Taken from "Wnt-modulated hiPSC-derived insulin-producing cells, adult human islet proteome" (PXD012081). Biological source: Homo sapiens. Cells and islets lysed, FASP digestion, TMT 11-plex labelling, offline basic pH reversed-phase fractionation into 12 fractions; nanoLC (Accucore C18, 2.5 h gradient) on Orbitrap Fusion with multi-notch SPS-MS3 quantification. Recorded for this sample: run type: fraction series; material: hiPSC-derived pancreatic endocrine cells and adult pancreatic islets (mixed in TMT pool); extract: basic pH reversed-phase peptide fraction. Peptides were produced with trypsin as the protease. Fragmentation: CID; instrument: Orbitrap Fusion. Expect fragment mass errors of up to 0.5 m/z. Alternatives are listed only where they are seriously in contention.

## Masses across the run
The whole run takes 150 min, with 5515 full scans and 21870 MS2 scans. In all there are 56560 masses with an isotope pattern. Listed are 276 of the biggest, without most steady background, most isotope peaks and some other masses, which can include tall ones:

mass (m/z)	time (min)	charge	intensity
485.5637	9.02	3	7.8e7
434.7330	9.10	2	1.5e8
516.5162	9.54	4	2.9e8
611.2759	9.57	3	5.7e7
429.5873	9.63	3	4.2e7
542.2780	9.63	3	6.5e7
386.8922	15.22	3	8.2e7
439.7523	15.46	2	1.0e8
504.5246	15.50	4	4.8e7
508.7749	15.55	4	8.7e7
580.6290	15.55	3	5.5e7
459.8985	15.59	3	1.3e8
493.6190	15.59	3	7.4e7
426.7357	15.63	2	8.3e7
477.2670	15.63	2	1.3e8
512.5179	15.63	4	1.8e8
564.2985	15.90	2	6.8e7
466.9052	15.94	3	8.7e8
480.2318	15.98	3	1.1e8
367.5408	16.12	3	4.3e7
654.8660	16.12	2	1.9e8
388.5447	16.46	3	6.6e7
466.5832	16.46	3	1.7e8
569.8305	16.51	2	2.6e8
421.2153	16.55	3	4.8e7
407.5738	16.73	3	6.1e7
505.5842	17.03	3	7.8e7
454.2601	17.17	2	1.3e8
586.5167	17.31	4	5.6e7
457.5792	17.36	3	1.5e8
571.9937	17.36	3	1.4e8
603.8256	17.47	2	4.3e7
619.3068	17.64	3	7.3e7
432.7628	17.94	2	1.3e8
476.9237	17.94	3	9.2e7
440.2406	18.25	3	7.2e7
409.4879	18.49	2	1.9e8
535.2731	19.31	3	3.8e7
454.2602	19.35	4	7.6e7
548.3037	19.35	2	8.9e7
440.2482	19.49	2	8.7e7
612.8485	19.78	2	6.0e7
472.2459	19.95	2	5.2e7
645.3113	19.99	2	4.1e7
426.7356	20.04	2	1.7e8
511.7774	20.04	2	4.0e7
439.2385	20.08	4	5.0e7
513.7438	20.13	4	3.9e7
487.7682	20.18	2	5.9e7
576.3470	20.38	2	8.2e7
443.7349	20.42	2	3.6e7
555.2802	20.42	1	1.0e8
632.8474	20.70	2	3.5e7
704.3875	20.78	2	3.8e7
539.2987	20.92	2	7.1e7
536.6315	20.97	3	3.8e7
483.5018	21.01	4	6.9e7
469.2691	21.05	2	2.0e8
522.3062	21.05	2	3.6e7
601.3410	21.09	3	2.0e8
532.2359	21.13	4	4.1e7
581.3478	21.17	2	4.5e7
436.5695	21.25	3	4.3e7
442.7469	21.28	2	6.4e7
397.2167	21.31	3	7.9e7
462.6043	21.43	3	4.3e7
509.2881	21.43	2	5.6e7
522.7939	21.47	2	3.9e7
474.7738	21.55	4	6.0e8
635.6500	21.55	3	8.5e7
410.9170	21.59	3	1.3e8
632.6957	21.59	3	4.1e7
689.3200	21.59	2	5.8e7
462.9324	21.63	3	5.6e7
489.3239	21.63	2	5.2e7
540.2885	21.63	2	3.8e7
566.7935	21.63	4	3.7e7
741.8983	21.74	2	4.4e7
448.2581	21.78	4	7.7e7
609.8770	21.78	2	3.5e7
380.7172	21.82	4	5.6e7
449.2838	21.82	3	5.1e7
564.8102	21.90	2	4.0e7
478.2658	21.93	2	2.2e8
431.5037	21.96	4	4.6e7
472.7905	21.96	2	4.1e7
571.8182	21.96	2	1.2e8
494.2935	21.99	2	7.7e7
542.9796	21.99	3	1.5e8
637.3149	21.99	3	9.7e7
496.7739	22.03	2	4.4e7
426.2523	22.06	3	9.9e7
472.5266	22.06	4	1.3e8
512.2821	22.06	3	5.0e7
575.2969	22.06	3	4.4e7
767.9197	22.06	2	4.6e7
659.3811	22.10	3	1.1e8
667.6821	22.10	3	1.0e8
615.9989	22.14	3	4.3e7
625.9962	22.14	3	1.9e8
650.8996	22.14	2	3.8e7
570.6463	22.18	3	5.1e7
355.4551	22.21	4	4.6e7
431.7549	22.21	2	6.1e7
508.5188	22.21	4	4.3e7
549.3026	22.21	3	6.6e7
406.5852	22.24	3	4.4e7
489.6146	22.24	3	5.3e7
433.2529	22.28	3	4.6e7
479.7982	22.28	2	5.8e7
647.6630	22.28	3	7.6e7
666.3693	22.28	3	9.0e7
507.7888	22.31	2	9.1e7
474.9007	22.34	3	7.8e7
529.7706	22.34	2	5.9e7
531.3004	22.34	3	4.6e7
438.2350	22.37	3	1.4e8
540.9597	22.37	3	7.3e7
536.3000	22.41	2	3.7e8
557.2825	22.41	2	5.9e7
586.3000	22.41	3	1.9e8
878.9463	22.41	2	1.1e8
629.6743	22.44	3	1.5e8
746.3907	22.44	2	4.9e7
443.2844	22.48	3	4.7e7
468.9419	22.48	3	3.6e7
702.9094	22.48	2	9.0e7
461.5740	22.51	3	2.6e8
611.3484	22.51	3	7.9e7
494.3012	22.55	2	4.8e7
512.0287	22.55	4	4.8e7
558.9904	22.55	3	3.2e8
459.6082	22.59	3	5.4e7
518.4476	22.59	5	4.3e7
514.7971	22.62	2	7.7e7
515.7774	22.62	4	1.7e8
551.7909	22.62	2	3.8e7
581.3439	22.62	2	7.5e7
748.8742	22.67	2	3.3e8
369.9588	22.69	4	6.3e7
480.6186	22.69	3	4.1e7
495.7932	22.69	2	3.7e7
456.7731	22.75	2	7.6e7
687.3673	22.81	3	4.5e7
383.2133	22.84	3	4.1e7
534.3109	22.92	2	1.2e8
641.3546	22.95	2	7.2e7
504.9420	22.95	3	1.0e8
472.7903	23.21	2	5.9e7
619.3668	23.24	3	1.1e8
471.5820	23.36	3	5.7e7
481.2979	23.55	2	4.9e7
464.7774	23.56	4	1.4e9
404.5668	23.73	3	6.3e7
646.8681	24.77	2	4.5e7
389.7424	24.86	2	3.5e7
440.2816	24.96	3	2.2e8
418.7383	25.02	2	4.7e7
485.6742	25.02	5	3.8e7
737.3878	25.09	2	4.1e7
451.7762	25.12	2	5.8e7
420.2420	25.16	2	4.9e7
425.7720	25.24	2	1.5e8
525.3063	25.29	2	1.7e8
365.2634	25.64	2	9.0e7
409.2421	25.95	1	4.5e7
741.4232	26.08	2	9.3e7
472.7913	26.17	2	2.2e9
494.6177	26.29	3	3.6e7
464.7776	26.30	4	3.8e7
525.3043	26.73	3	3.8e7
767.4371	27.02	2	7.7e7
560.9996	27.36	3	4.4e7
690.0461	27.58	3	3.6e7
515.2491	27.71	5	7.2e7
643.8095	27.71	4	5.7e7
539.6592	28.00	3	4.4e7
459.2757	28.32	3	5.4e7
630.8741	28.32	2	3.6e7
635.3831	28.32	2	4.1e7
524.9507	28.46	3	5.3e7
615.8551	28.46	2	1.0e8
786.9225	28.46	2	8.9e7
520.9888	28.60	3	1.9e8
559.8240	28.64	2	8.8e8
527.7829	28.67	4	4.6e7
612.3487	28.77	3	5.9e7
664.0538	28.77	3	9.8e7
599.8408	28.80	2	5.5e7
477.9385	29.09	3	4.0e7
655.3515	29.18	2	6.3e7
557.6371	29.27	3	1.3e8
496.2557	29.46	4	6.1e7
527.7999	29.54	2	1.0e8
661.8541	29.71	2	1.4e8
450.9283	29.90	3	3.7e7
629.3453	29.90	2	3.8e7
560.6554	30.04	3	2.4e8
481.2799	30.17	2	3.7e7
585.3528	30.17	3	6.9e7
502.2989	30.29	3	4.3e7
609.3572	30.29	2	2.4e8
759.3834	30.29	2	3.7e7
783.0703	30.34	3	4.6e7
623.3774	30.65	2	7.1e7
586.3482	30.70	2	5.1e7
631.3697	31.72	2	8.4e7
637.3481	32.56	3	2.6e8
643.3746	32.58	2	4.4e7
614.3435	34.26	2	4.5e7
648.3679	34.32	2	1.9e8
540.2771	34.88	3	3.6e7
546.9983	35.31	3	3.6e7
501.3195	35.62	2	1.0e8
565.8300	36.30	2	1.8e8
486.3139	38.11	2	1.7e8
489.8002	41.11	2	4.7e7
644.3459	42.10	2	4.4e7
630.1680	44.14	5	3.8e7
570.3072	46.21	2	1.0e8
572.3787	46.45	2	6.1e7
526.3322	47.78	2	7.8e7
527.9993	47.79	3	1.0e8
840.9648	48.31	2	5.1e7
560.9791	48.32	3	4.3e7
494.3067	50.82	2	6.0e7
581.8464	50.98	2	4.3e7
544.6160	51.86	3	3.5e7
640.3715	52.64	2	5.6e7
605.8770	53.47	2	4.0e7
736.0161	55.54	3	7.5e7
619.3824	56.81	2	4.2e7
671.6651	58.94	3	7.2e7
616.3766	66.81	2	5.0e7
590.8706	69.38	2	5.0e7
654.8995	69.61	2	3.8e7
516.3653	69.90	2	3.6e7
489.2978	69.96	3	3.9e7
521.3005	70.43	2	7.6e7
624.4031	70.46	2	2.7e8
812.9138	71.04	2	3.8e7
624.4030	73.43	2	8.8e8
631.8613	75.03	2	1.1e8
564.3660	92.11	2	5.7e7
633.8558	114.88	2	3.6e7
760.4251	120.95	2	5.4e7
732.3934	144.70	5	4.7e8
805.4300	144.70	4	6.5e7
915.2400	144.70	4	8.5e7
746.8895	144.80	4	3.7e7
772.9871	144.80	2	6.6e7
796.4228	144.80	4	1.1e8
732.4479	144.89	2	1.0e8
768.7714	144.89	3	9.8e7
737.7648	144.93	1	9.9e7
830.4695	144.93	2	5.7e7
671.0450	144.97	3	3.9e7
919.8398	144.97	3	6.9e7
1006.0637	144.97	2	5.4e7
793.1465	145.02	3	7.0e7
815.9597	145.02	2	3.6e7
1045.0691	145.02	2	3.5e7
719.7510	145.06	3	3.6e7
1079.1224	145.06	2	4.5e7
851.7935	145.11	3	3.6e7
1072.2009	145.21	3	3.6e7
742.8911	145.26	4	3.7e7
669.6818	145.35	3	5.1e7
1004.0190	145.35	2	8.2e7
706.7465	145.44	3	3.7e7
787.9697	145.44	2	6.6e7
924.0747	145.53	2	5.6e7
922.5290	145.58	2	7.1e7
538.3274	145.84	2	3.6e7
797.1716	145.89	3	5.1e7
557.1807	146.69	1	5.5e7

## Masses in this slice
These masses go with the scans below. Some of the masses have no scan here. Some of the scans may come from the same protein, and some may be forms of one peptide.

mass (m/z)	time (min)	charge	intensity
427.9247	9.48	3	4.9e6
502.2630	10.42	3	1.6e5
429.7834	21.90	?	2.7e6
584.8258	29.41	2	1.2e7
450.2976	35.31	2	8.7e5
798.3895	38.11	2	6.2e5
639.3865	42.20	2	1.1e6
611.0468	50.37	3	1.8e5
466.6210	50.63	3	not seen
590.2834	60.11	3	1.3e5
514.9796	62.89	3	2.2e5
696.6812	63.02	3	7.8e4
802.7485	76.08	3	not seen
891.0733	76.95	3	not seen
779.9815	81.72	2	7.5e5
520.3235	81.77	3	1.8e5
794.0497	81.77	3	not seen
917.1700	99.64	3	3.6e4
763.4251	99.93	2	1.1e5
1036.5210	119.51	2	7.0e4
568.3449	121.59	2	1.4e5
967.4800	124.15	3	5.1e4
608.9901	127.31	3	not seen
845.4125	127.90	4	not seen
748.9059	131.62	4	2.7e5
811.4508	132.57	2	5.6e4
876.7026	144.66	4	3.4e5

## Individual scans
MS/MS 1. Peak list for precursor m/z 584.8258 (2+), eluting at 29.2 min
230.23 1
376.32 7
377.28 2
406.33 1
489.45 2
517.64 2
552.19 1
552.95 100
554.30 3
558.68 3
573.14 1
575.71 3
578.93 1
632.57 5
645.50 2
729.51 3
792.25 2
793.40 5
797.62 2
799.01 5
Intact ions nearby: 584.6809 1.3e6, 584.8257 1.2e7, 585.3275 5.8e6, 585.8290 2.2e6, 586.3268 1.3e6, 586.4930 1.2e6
What each peak is: nothing assigned
What it could be: none found

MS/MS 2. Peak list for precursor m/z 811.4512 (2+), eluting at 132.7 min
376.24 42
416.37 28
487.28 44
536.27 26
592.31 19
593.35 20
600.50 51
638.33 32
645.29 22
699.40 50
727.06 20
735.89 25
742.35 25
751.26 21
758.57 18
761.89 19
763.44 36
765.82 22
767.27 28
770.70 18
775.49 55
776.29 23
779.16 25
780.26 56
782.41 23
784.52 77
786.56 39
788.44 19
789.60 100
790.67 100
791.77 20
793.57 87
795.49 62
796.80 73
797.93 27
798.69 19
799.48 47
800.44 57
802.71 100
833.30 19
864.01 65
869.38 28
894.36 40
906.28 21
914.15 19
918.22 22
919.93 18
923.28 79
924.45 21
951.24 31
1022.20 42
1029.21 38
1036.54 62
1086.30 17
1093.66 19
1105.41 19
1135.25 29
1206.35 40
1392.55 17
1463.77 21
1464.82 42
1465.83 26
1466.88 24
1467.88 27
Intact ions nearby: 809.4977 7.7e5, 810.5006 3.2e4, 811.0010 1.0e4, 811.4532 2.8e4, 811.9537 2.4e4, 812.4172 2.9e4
What each peak is: 376.24 is y1 +K(tmt), 536.27 is y2 +C(cam), 763.44 is y4 +NL, 923.28 is y5 +C(cam), 1022.20 is y6 +V, 1206.35 is y8 +AL, 416.37 is b1 +(tmt)-W, 487.28 is b2 +A, 600.50 is b3 +L, 699.40 is b4 +V, 802.71 is parent-18(2+), 924.45 is y5 isotope
What it could be:
#1 (tmt)-WALVC(cam)NLC(cam)K(tmt) (confidence 99%)
From: Protein Jade-3 (JADE3, Q92613)

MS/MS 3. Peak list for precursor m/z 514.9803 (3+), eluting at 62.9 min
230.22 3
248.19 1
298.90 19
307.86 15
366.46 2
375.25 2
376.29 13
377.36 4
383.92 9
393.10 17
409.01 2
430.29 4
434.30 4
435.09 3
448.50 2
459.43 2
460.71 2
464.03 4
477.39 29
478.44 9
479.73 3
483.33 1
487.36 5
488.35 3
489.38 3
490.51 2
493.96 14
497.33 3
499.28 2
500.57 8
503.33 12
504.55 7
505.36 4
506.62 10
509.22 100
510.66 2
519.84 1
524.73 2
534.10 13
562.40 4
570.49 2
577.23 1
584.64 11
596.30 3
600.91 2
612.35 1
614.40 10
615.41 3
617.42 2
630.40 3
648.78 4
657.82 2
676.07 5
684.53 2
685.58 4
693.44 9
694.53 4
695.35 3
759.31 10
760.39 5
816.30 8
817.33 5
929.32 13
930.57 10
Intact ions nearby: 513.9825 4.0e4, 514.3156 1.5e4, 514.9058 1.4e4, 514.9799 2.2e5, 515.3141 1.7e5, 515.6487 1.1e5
What each peak is: 376.29 is y1 +K(tmt), 477.39 is y2 +T, 614.40 is y3 +H, 307.86 is y3(2+), 393.10 is y5(2+) +GL, 430.29 is b2 +(tmt)-LS, 630.40 is b4 +SL, 759.31 is b5 +E, 816.30 is b6 +G, 929.32 is b7 +L, 534.10 is b8(2+) +H, 584.64 is b9(2+) +T, 596.30 is y3-18, 383.92 is y5-18(2+), 499.28 is b3-18, 489.38 is a3, 509.22 is parent-18(3+), 377.36 is y1 isotope, 478.44 is y2 isotope, 615.41 is y3 isotope, 760.39 is b5 isotope, 817.33 is b6 isotope
What it could be:
#1 (tmt)-LSSLEGLHTK(tmt) (confidence 99%)
From: Nischarin (NISCH, Q9Y2I1)

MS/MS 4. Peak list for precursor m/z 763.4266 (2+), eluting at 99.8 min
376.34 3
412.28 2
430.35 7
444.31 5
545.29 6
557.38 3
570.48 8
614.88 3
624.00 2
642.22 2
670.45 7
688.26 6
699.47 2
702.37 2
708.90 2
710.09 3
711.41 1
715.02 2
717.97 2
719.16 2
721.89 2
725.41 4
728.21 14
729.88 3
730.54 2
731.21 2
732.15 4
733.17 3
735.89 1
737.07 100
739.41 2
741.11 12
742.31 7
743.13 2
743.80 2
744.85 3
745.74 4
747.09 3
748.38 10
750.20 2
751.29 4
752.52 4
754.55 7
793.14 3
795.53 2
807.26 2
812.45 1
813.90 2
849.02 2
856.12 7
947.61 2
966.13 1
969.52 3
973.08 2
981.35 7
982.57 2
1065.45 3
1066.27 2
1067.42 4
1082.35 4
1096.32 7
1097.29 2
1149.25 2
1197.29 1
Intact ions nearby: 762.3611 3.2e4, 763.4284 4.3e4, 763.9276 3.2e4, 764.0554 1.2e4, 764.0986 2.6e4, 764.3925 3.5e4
What each peak is: 430.35 is y4, 545.29 is y5 +D, 969.52 is y9, 444.31 is b2 +(tmt)-VD, 557.38 is b3 +I, 670.45 is b4 +L, 739.41 is a5, 754.55 is parent-18(2+)
What it could be:
#1 (tmt)-VDILPVDDGTPR (confidence 99%)
From: Extracellular matrix organizing protein FRAS1 (FRAS1, Q86XX4)

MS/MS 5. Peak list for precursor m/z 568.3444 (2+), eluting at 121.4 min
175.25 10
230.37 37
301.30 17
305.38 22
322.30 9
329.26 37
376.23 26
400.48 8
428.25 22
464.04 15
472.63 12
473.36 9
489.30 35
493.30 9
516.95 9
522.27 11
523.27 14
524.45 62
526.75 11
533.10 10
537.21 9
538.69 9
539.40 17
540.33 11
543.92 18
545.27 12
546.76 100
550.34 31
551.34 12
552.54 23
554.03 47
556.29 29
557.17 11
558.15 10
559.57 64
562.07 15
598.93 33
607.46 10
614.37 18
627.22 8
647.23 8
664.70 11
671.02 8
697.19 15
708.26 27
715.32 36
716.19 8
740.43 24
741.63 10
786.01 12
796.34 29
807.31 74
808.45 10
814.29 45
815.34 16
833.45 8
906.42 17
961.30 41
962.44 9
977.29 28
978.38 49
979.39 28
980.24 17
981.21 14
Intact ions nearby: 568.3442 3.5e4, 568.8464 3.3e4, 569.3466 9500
What each peak is: 175.25 is y1 +R, 322.30 is y2 +F, 522.27 is y4 +TV, 708.26 is y5 +W, 807.31 is y6 +V, 329.26 is b1 +(tmt)-V, 428.25 is b2 +V, 614.37 is b3 +W, 715.32 is b4 +T, 814.29 is b5 +V, 961.30 is b6 +F, 796.34 is b5-18, 400.48 is a2, 559.57 is parent-18(2+), 716.19 is b4 isotope, 808.45 is y6 isotope, 815.34 is b5 isotope, 962.44 is b6 isotope
What it could be:
#1 (tmt)-VVWTVFR (confidence 99%)
From: Carbonic anhydrase 4 (CA4, P22748)

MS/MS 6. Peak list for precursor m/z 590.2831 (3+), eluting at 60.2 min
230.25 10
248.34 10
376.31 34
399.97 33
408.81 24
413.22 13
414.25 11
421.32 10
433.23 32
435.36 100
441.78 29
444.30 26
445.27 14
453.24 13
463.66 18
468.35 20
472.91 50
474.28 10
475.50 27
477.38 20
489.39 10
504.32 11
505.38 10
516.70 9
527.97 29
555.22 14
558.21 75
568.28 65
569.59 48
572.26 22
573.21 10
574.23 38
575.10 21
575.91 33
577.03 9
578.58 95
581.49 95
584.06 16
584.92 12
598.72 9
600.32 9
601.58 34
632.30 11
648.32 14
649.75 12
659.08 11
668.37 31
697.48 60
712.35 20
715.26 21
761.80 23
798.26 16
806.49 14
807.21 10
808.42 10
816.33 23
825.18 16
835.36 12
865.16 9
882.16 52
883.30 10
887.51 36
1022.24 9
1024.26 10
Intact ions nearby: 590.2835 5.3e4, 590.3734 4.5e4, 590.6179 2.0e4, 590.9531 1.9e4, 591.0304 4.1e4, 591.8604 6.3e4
What each peak is: 453.24 is y3 +YDR, 568.28 is y4 +D, 697.48 is y5 +E, 825.18 is y6 +Q, 413.22 is y6(2+), 882.16 is y7 +G, 441.78 is y7(2+), 477.38 is y8(2+) +A, 600.32 is b3 +(tmt)-ALW, 715.26 is b4 +D, 816.33 is b5 +T, 887.51 is b6 +A, 444.30 is b6(2+), 472.91 is b7(2+) +G, 601.58 is b9(2+) +QE, 659.08 is b10(2+) +D, 527.97 is y9(2+) or b8-18(2+), 883.30 is y7 isotope
What it could be:
#1 (tmt)-ALWDTAGQEDYDR (confidence 99%)
From: Transforming protein RhoA (RHOA, P61586) (or a close relative)

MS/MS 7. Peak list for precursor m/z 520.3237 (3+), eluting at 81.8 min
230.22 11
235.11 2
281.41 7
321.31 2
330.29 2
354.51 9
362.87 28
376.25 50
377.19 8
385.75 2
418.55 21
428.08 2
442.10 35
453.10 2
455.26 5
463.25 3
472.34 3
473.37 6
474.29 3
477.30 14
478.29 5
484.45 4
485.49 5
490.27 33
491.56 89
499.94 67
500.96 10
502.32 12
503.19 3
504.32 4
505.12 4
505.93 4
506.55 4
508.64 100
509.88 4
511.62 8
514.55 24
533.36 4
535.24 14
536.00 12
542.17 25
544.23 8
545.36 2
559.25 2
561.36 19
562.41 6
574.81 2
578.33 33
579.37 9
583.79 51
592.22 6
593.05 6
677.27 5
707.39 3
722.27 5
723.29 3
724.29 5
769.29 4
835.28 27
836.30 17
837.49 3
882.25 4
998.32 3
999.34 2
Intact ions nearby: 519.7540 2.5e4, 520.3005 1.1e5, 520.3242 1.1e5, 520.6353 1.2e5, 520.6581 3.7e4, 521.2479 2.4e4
What each peak is: 376.25 is y1 +K(tmt), 477.30 is y2 +T, 578.33 is y3 +T, 677.27 is y4 +V, 769.29 is b5, 442.10 is b6(2+) +I, 491.56 is b7(2+) +V, 561.36 is y3-17, 542.17 is b3 or b8(2+), 514.55 is parent-18(3+), 377.19 is y1 isotope, 478.29 is y2 isotope, 562.41 is y3-17 isotope, 579.37 is y3 isotope
What it could be:
#1 (tmt)-QSPINIVTTK(tmt) (confidence 99%)
From: Carbonic anhydrase 4 (CA4, P22748)

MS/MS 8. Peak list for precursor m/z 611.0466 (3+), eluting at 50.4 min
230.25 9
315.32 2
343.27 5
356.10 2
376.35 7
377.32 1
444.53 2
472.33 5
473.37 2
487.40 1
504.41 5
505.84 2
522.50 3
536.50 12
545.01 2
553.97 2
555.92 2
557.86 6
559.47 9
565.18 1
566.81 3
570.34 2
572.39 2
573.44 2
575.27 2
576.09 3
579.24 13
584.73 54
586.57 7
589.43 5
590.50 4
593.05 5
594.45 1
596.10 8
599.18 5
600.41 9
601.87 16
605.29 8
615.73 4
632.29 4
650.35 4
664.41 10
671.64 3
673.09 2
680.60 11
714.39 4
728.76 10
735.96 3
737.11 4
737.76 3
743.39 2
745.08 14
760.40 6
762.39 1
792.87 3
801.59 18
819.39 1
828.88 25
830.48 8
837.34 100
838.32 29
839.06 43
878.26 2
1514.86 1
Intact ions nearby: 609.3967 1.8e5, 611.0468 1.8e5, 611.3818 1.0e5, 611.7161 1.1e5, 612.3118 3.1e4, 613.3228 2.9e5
What each peak is: 376.35 is y1 +K(tmt), 504.41 is y2 +Q, 632.29 is y3 +Q, 760.40 is y4 +Q, 559.47 is y5(2+) +K(tmt), 680.60 is y7(2+) +EL, 745.08 is y8(2+) +E, 343.27 is b1 +(tmt)-L, 472.33 is b2 +E, 714.39 is b4 +EL, 536.50 is b5(2+) +K(tmt), 600.41 is b6(2+) +Q, 664.41 is b7(2+) +Q, 728.76 is b8(2+) +Q, 671.64 is y7-18(2+), 735.96 is y8-18(2+), 315.32 is a1, 444.53 is a2, 605.29 is parent-18(3+), 377.32 is y1 isotope, 473.37 is b2 isotope
What it could be:
#1 (tmt)-LEELK(tmt)QQQK(tmt) (confidence 99%)
From: Guanine nucleotide-binding protein-like 3 (GNL3, Q9BVP2)

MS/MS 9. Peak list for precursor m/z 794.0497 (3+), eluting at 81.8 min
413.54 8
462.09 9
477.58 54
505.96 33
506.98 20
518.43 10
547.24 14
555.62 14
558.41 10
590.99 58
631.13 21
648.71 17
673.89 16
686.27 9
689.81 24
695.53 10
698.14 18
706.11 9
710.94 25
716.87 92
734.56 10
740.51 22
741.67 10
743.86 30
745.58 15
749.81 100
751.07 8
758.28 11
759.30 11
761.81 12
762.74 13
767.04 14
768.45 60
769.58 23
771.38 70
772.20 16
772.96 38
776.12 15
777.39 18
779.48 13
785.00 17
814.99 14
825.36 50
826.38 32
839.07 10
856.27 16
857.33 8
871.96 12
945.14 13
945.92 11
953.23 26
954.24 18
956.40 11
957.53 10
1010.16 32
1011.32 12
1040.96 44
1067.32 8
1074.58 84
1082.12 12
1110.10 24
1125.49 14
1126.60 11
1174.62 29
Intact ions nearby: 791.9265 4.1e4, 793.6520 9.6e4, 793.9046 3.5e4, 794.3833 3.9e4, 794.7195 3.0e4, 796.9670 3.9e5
What each peak is: 555.62 is b8(2+), 590.99 is b9(2+) +A, 689.81 is b11(2+) +PT, 771.38 is b12(2+) +Y, 814.99 is b13(2+) +S, 871.96 is b14(2+) +N, 1010.16 is b16(2+) +M(ox)E, 1074.58 is b17(2+) +E, 762.74 is y13(2+) or b12-18(2+)
What it could be:
#1 (tmt)-FAPPVDRPAPTYSNM(ox)EEVD (confidence 99%)
From: Isoform 3 of Ubiquitin carboxyl-terminal hydrolase 19 (USP19, O94966-3) (or a close relative)

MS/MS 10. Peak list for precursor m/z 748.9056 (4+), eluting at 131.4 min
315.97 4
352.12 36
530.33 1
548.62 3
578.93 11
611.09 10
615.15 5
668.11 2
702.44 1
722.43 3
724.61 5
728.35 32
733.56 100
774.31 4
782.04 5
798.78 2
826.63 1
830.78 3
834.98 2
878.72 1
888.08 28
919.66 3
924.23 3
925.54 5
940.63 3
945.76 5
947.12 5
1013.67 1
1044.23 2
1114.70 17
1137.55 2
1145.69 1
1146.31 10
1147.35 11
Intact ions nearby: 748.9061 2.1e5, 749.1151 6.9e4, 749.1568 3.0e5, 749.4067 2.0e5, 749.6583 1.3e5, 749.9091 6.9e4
What each peak is: 1147.35 is y8, 1146.31 is y18(2+), 702.44 is b2 +(tmt)-K(tmt)D, 352.12 is b2(2+), 774.31 is b10(2+), 940.63 is b5-17
What it could be:
#1 (tmt)-K(tmt)DPTGM(ox)DPDDIWQLSSSLK(tmt)R (confidence 90%)
From: Signal peptidase complex subunit 2 (SPCS2, Q15005)

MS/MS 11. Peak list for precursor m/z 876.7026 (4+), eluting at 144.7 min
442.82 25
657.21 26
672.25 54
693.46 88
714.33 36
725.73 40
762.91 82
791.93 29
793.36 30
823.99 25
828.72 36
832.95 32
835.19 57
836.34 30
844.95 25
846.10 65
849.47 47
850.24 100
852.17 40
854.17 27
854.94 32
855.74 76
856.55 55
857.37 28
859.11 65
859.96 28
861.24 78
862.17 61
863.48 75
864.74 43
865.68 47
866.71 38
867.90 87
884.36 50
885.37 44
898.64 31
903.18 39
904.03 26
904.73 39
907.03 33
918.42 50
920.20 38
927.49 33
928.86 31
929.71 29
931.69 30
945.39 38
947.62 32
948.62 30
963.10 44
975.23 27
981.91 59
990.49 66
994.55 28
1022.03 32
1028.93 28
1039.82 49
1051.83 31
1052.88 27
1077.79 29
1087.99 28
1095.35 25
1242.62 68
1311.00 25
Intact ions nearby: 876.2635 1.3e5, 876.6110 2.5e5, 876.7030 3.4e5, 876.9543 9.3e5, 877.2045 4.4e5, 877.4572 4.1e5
What each peak is: 672.25 is y6, 884.36 is y8 +PD, 442.82 is y8(2+), 762.91 is y14(2+), 835.19 is y16(2+) +SG, 793.36 is b11(2+), 850.24 is b12(2+) +L, 990.49 is b15(2+) +HSG, 1242.62 is b20(2+), 828.72 is b20(3+), 1311.00 is b21(2+) +H
What it could be:
#1 (tmt)-RGEIEELQQC(cam)LLHSGPPPPDHPDAAEILR (confidence 90%)
From: CAP-Gly domain-containing linker protein 2 (CLIP2, Q9UDT6)

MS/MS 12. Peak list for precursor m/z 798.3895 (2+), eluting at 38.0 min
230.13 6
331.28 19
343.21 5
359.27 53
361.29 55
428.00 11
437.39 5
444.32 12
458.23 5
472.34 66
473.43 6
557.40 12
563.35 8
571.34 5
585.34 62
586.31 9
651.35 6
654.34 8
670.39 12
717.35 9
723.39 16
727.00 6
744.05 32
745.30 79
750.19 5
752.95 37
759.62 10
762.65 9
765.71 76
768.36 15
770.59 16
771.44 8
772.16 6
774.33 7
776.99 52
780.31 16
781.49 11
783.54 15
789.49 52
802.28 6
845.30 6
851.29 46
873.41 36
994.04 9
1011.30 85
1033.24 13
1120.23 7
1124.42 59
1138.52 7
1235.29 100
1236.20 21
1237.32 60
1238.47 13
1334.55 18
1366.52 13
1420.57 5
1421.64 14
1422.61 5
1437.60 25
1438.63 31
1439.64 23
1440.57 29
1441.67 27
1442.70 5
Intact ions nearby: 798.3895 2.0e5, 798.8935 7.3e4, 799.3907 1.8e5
What each peak is: 361.29 is y3 +VSR, 563.35 is y5 +SD, 723.39 is y6 +C(cam), 851.29 is y8 +GA, 1011.30 is y9 +C(cam), 1124.42 is y10 +I, 1237.32 is y11 +L, 359.27 is b1 +(tmt)-E, 472.34 is b2 +L, 585.34 is b3 +I, 745.30 is b4 +C(cam), 802.28 is b5 +G, 873.41 is b6 +A, 1334.55 is b10, 1421.64 is b11 +S, 343.21 is y3-18, 458.23 is y4-18, 331.28 is a1, 444.32 is a2, 557.40 is a3, 717.35 is a4, 774.33 is a5, 789.49 is parent-18(2+), 473.43 is b2 isotope, 586.31 is b3 isotope, 1238.47 is y11 isotope, 1422.61 is b11 isotope
What it could be:
#1 (tmt)-ELIC(cam)GAC(cam)SDVSR (confidence 99%)
From: E3 ubiquitin-protein ligase MYCBP2 (MYCBP2, O75592)

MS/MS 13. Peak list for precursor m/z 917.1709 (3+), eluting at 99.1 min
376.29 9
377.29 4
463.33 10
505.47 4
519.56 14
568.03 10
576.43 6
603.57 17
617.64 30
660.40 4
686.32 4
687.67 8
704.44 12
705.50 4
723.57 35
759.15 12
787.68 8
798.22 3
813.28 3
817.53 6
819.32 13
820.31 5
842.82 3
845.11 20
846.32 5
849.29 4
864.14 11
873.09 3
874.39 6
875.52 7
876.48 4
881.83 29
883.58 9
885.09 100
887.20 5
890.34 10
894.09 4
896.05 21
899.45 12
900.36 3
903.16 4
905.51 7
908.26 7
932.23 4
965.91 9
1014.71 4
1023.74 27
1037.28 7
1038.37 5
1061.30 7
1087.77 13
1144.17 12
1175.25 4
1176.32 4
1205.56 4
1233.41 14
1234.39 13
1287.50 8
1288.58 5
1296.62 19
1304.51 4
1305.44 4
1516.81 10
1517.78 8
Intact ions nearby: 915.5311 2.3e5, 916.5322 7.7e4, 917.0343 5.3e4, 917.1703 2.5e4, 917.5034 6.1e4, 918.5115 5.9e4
What each peak is: 376.29 is y1 +K(tmt), 463.33 is y2 +S, 576.43 is y3 +L, 704.44 is y4 +Q, 819.32 is y5 +D, 1304.51 is y9, 1516.81 is y11 +PD, 759.15 is y11(2+), 519.56 is b5(2+), 568.03 is b6(2+) +P, 617.64 is b7(2+) +V, 723.57 is b9(2+) +PD, 787.68 is b10(2+) +Q, 845.11 is b11(2+) +D, 965.91 is b13(2+) +EL, 1023.74 is b14(2+) +D, 1087.77 is b15(2+) +Q, 1144.17 is b16(2+) +L, 705.50 is y4 isotope, 820.31 is y5 isotope, 1305.44 is y9 isotope, 1517.78 is y11 isotope
What it could be:
#1 (tmt)-GYK(tmt)TEPVPDQDELDQLSK(tmt) (confidence 99%)
From: Carboxypeptidase A1 (CPA1, P15085)

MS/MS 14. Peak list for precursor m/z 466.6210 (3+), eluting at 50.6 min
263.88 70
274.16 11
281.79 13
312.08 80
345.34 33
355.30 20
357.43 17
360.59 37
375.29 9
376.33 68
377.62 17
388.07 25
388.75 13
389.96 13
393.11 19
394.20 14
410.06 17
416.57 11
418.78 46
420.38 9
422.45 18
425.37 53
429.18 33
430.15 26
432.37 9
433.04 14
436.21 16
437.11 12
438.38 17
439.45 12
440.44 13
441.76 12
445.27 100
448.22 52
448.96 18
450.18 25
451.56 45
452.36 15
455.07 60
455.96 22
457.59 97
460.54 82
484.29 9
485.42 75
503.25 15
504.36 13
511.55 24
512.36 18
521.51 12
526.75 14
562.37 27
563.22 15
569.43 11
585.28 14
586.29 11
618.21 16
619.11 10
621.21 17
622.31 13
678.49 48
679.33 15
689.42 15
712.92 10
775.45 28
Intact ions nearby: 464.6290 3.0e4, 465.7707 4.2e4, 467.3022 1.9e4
What each peak is: 484.29 is y4, 678.49 is y6 +PP, 775.45 is y7 +P, 485.42 is y9(2+) +PP, 429.18 is b3 +(tmt)-GAA, 360.59 is b6(2+) +PPP, 457.59 is b8(2+) +PP, 679.33 is y6 isotope
What it could be:
#1 (tmt)-GAAPPPPPPVIR (confidence 90%)
From: WAS/WASL-interacting protein family member 2 (WIPF2, Q8TF74)

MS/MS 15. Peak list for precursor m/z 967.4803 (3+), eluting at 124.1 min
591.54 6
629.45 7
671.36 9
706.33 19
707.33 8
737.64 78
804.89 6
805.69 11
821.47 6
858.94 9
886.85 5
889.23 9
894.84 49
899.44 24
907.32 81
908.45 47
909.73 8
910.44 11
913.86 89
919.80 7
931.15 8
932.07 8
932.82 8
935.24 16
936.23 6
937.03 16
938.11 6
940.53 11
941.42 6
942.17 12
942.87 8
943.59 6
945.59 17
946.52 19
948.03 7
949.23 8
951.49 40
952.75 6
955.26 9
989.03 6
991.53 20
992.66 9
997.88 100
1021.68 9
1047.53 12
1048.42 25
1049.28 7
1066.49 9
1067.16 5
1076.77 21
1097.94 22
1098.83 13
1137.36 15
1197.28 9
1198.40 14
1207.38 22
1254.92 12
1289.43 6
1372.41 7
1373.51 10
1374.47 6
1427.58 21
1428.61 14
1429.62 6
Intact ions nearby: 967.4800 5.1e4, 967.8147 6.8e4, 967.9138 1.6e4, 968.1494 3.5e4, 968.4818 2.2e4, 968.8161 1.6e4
What each peak is: 1427.58 is y12, 1097.94 is y19(2+), 1254.92 is y22(2+) +VVD, 706.33 is b4, 629.45 is b9(2+), 737.64 is b11(2+) +TD, 858.94 is b13(2+) +LE, 910.44 is y16-18(2+), 889.23 is b6-18 or y8-18, 907.32 is y8 or b6, 997.88 is y17(2+) or b15(2+), 707.33 is b4 isotope, 1428.61 is y12 isotope
What it could be:
#1 (tmt)-YVVDNSRPPTDLEYDPLSNYSAR (confidence 90%)
From: RNA exonuclease 1 homolog (REXO1, Q8N1G1)

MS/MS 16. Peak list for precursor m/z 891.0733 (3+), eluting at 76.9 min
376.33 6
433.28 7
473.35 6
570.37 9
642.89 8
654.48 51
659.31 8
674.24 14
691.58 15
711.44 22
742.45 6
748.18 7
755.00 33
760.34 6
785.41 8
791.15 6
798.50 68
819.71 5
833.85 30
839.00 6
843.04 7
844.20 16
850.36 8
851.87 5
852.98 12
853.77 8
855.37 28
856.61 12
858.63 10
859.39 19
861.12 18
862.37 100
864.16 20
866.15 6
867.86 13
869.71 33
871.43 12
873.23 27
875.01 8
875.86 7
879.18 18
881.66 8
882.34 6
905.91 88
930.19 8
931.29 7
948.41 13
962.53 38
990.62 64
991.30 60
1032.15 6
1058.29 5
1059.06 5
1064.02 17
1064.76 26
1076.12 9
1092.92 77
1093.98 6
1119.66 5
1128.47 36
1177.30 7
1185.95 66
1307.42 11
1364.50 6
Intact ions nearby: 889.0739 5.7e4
What each peak is: 376.33 is y1 +K(tmt), 433.28 is y2 +G, 570.37 is y3 +H, 1307.42 is y9, 654.48 is y9(2+), 711.44 is y10(2+) +N, 755.00 is y11(2+) +S, 798.50 is y12(2+) +S, 833.85 is y13(2+) +A, 862.37 is y14(2+) +G, 905.91 is y15(2+) +S, 962.53 is y16(2+) +L, 990.62 is y17(2+) +G, 1064.76 is y18(2+) +F, 1092.92 is y19(2+) +G, 1128.47 is y20(2+) +A, 1185.95 is y21(2+) +D, 791.15 is y21(3+), 748.18 is b7, 948.41 is b9 +LS, 1364.50 is b14, 674.24 is b6-17 or b14-18(2+)
What it could be:
#1 NWDAGFGLSGASSNPC(cam)SETYHGK(tmt) (confidence 99%)
From: Carboxypeptidase A1 (CPA1, P15085)

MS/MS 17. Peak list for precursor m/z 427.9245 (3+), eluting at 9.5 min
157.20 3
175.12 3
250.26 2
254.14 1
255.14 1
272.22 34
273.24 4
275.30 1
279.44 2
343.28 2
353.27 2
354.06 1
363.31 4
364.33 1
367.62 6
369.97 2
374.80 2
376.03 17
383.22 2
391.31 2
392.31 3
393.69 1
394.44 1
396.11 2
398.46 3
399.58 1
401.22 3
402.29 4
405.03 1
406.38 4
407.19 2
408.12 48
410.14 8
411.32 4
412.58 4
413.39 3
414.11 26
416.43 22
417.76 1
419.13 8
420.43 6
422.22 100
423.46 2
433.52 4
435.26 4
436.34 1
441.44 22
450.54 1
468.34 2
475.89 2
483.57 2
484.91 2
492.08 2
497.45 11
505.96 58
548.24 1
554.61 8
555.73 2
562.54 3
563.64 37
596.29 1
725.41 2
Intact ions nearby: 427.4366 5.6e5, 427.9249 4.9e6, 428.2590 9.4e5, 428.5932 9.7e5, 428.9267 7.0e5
What each peak is: 175.12 is y1 +R, 272.22 is y2 +P, 401.22 is y3 +E, 392.31 is y6(2+) +PER, 363.31 is b4(2+), 441.44 is b5(2+) +R, 505.96 is b6(2+) +E, 554.61 is b7(2+) +P, 157.20 is y1-18, 422.22 is parent-18(3+)
What it could be:
#1 (tmt)-LRPEREPR (confidence 99%)
From: Transcription intermediary factor 1-beta (TRIM28, Q13263)

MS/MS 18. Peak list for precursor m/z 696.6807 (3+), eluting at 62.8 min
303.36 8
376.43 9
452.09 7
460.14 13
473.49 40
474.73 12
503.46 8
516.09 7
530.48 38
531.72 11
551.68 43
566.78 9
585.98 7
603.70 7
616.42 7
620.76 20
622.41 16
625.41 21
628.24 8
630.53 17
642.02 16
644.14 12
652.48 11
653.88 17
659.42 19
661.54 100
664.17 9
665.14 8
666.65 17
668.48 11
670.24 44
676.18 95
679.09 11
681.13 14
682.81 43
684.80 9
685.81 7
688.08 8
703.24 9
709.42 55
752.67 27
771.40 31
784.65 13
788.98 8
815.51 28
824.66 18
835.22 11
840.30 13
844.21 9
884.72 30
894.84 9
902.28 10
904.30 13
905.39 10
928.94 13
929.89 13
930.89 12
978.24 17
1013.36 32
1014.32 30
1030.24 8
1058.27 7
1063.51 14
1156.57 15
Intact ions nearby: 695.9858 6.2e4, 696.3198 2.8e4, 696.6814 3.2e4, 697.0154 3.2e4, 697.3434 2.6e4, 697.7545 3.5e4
What each peak is: 503.46 is y5, 840.30 is y8 +SSY, 1058.27 is y10 +AM(ox), 551.68 is b8(2+), 668.48 is b10(2+) +M(ox)S, 844.21 is b13(2+) +SYT, 928.94 is b15(2+) +VA, 771.40 is b5-18, 659.42 is b10-18(2+), 303.36 is y3 or b3(2+)
What it could be:
#1 (tmt)-EVM(ox)SPLQAM(ox)SSYTVAGR (confidence 90%)
From: Neurolysin, mitochondrial (NLN, Q9BYT8)

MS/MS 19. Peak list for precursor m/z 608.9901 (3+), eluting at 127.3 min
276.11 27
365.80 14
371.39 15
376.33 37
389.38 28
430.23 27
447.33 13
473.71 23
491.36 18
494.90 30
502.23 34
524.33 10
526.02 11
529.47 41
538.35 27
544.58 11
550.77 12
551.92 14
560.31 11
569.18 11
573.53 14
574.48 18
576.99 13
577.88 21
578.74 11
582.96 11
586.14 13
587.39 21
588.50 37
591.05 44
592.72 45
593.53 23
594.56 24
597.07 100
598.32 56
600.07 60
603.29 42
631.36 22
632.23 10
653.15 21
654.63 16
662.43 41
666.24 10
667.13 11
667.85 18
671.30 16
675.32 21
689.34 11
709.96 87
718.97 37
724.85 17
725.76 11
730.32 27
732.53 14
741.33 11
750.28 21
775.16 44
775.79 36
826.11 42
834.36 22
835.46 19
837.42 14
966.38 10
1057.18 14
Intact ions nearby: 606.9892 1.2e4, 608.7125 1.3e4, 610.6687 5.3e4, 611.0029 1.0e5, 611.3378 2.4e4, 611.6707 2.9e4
What each peak is: 276.11 is y2 +TR, 502.23 is y4 +IL, 603.29 is y5 +T, 750.28 is y6 +F, 837.42 is y7 +S, 966.38 is y8 +E, 598.32 is y10(2+) +VE, 741.33 is y13(2+) +ATN, 631.36 is b4, 730.32 is b5 +V, 494.90 is b7(2+) +EE, 538.35 is b8(2+) +S, 662.43 is b10(2+) +FT, 718.97 is b11(2+) +I, 775.16 is b12(2+) +L, 826.11 is b13(2+) +T, 529.47 is b8-18(2+), 709.96 is b11-18(2+), 632.23 is b4 isotope
What it could be:
#1 (tmt)-DATNVEESFTILTR (confidence 99%)
From: Ras-related protein Rab-39A (RAB39A, Q14964)

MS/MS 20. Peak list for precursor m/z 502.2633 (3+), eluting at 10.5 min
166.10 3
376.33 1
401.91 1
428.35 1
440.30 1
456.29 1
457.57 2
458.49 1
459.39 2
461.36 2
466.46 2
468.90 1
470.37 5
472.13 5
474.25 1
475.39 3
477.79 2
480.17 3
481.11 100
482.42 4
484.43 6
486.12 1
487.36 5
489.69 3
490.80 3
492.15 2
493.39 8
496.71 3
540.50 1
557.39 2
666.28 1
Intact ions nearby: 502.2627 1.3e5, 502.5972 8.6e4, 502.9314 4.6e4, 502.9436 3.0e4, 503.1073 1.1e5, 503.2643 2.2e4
What each peak is: 166.10 is y2(2+) +RR, 492.15 is b2 +(tmt)-M(ox)D
What it could be:
#1 (tmt)-M(ox)DNITQPERR (confidence 90%)
From: Importin-11 (IPO11, Q9UI26)

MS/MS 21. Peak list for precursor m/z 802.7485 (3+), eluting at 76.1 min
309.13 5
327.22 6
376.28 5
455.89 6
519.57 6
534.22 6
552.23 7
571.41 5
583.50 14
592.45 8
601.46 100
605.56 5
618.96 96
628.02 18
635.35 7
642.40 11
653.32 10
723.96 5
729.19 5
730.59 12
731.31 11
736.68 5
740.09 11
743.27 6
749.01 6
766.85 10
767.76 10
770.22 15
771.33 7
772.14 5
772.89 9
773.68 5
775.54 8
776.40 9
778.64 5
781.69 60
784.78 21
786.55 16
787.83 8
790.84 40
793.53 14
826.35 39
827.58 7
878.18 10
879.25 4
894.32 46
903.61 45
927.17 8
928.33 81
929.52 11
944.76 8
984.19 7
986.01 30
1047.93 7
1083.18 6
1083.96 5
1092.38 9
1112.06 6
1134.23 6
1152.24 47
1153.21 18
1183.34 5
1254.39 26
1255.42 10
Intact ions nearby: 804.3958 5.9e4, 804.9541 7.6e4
What each peak is: 601.46 is y6, 729.19 is y8 +GA, 826.35 is y9 +P, 927.17 is y10 +T, 984.19 is y11 +G, 1152.24 is y13 +PA, 571.41 is b5, 642.40 is b6 +A, 743.27 is b7 +T, 928.33 is b9 +GQ, 1183.34 is b12 +PGT, 1254.39 is b13 +A, 628.02 is b13(2+), 790.84 is b17(2+), 903.61 is b20(2+) +PGA, 1092.38 is b24(2+), 618.96 is b13-18(2+), 731.31 is b16-18(2+), 781.69 is b17-18(2+), 894.32 is b20-18(2+), 1047.93 is b23-18(2+), 1112.06 is b25-18(2+), 929.52 is b9 isotope, 1153.21 is y13 isotope, 1255.42 is b13 isotope
What it could be:
#1 (tmt)-GAAAAATGQPGTAPAGTPGAPPLAGM(ox) (confidence 85%)
From: Transcription intermediary factor 1-beta (TRIM28, Q13263)

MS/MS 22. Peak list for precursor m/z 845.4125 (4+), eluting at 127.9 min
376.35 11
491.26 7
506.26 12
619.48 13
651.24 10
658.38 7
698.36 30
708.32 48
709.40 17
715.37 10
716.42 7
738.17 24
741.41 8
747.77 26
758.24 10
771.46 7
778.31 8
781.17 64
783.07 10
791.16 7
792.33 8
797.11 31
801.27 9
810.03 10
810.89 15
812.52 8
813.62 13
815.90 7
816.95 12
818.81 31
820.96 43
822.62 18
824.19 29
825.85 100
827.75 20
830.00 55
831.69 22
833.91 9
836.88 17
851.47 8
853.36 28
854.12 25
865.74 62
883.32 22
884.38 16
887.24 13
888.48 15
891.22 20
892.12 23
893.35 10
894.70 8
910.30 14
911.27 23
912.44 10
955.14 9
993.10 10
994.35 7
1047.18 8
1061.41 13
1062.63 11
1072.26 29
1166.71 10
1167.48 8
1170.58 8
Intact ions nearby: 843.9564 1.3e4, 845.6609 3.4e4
What each peak is: 491.26 is y4, 651.24 is y5 +C(cam), 708.32 is y6 +G, 820.96 is y7 +L, 892.12 is y8 +A, 825.85 is y15(2+), 993.10 is y18(2+) +VVH, 1061.41 is y19(2+) +H, 1166.71 is y21(2+) +PL, 758.24 is b5, 887.24 is b6 +E, 1047.18 is b7 +C(cam), 797.11 is b12(2+), 865.74 is b13(2+) +H, 1170.58 is b19(2+), 830.00 is b20(3+) +F, 709.40 is y6 isotope
What it could be:
#1 (tmt)-QLEGTEC(cam)PLHVVHPPTGEEFALGC(cam)GVC(cam)R (confidence 99%)
From: E3 ubiquitin-protein ligase MYCBP2 (MYCBP2, O75592)

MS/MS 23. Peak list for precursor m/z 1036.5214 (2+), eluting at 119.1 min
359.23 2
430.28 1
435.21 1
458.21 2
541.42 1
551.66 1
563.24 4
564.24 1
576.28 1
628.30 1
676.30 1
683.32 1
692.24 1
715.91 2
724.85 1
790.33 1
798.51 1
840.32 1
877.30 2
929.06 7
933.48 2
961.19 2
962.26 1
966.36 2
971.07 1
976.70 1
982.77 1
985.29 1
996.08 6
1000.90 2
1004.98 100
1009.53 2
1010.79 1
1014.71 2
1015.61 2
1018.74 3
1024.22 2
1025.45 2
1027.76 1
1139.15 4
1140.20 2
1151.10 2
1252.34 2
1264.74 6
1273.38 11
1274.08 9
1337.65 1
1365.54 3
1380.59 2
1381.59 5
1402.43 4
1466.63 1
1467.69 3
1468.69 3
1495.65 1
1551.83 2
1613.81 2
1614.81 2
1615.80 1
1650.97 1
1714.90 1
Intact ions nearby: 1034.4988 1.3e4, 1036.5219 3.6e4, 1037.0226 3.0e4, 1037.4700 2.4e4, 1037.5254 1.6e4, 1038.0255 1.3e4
What each peak is: 1467.69 is y14, 1551.83 is b12-18, 1468.69 is y14 isotope
What it could be:
#1 (tmt)-EVM(ox)SPLQAMSSYTVAGR (confidence 75%)
#2 (tmt)-EVMSPLQAM(ox)SSYTVAGR (confidence 15%)
From: Neurolysin, mitochondrial (NLN, Q9BYT8)

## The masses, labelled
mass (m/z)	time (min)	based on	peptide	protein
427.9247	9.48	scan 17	(tmt)-LRPEREPR	TRIM28
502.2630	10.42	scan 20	(tmt)-M(ox)DNITQPERR	IPO11
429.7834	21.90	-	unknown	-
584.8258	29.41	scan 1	unknown	-
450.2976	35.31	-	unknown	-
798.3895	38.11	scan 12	(tmt)-ELIC(cam)GAC(cam)SDVSR	MYCBP2
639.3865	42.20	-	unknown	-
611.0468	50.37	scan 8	(tmt)-LEELK(tmt)QQQK(tmt)	GNL3
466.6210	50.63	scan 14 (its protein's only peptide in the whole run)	(tmt)-GAAPPPPPPVIR	WIPF2 (rests on one peptide)
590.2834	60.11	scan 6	(tmt)-ALWDTAGQEDYDR	RHOA (or a close relative)
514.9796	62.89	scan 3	(tmt)-LSSLEGLHTK(tmt)	NISCH
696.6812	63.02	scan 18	(tmt)-EVM(ox)SPLQAM(ox)SSYTVAGR	NLN
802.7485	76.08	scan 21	(tmt)-GAAAAATGQPGTAPAGTPGAPPLAGM(ox)	TRIM28
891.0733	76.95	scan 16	NWDAGFGLSGASSNPC(cam)SETYHGK(tmt)	CPA1
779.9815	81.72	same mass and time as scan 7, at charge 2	(tmt)-QSPINIVTTK(tmt)	CA4
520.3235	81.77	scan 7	(tmt)-QSPINIVTTK(tmt)	CA4
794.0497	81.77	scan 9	(tmt)-FAPPVDRPAPTYSNM(ox)EEVD	USP19 (or a close relative)
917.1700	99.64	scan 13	(tmt)-GYK(tmt)TEPVPDQDELDQLSK(tmt)	CPA1
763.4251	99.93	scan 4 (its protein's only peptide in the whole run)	(tmt)-VDILPVDDGTPR	FRAS1 (rests on one peptide)
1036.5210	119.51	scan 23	(tmt)-EVM(ox)SPLQAMSSYTVAGR (site uncertain)	NLN
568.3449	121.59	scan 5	(tmt)-VVWTVFR	CA4
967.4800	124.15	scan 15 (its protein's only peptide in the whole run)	(tmt)-YVVDNSRPPTDLEYDPLSNYSAR	REXO1 (rests on one peptide)
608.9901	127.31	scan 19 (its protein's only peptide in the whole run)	(tmt)-DATNVEESFTILTR	RAB39A (rests on one peptide)
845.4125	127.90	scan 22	(tmt)-QLEGTEC(cam)PLHVVHPPTGEEFALGC(cam)GVC(cam)R	MYCBP2
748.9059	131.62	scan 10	(tmt)-K(tmt)DPTGM(ox)DPDDIWQLSSSLK(tmt)R	SPCS2
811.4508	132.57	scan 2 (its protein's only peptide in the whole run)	(tmt)-WALVC(cam)NLC(cam)K(tmt)	JADE3 (rests on one peptide)
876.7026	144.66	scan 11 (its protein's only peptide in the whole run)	(tmt)-RGEIEELQQC(cam)LLHSGPPPPDHPDAAEILR	CLIP2 (rests on one peptide)

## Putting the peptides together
- Scans 5 and 7: 2 peptides of Carbonic anhydrase 4 (CA4, P22748). These scans cover residues 51-60 and 233-239 of its 312 residues.
- Scans 12 and 22: 2 peptides of E3 ubiquitin-protein ligase MYCBP2 (MYCBP2, O75592). These scans cover residues 4572-4583 and 4646-4673 of its 4678 residues.
- Scans 13 and 16: 2 peptides of Carboxypeptidase A1 (CPA1, P15085). These scans cover residues 256-278 and 317-334 of its 419 residues.
- Scans 17 and 21: 2 peptides of Transcription intermediary factor 1-beta (TRIM28, Q13263). These scans cover residues 72-79 and 525-550 of its 835 residues.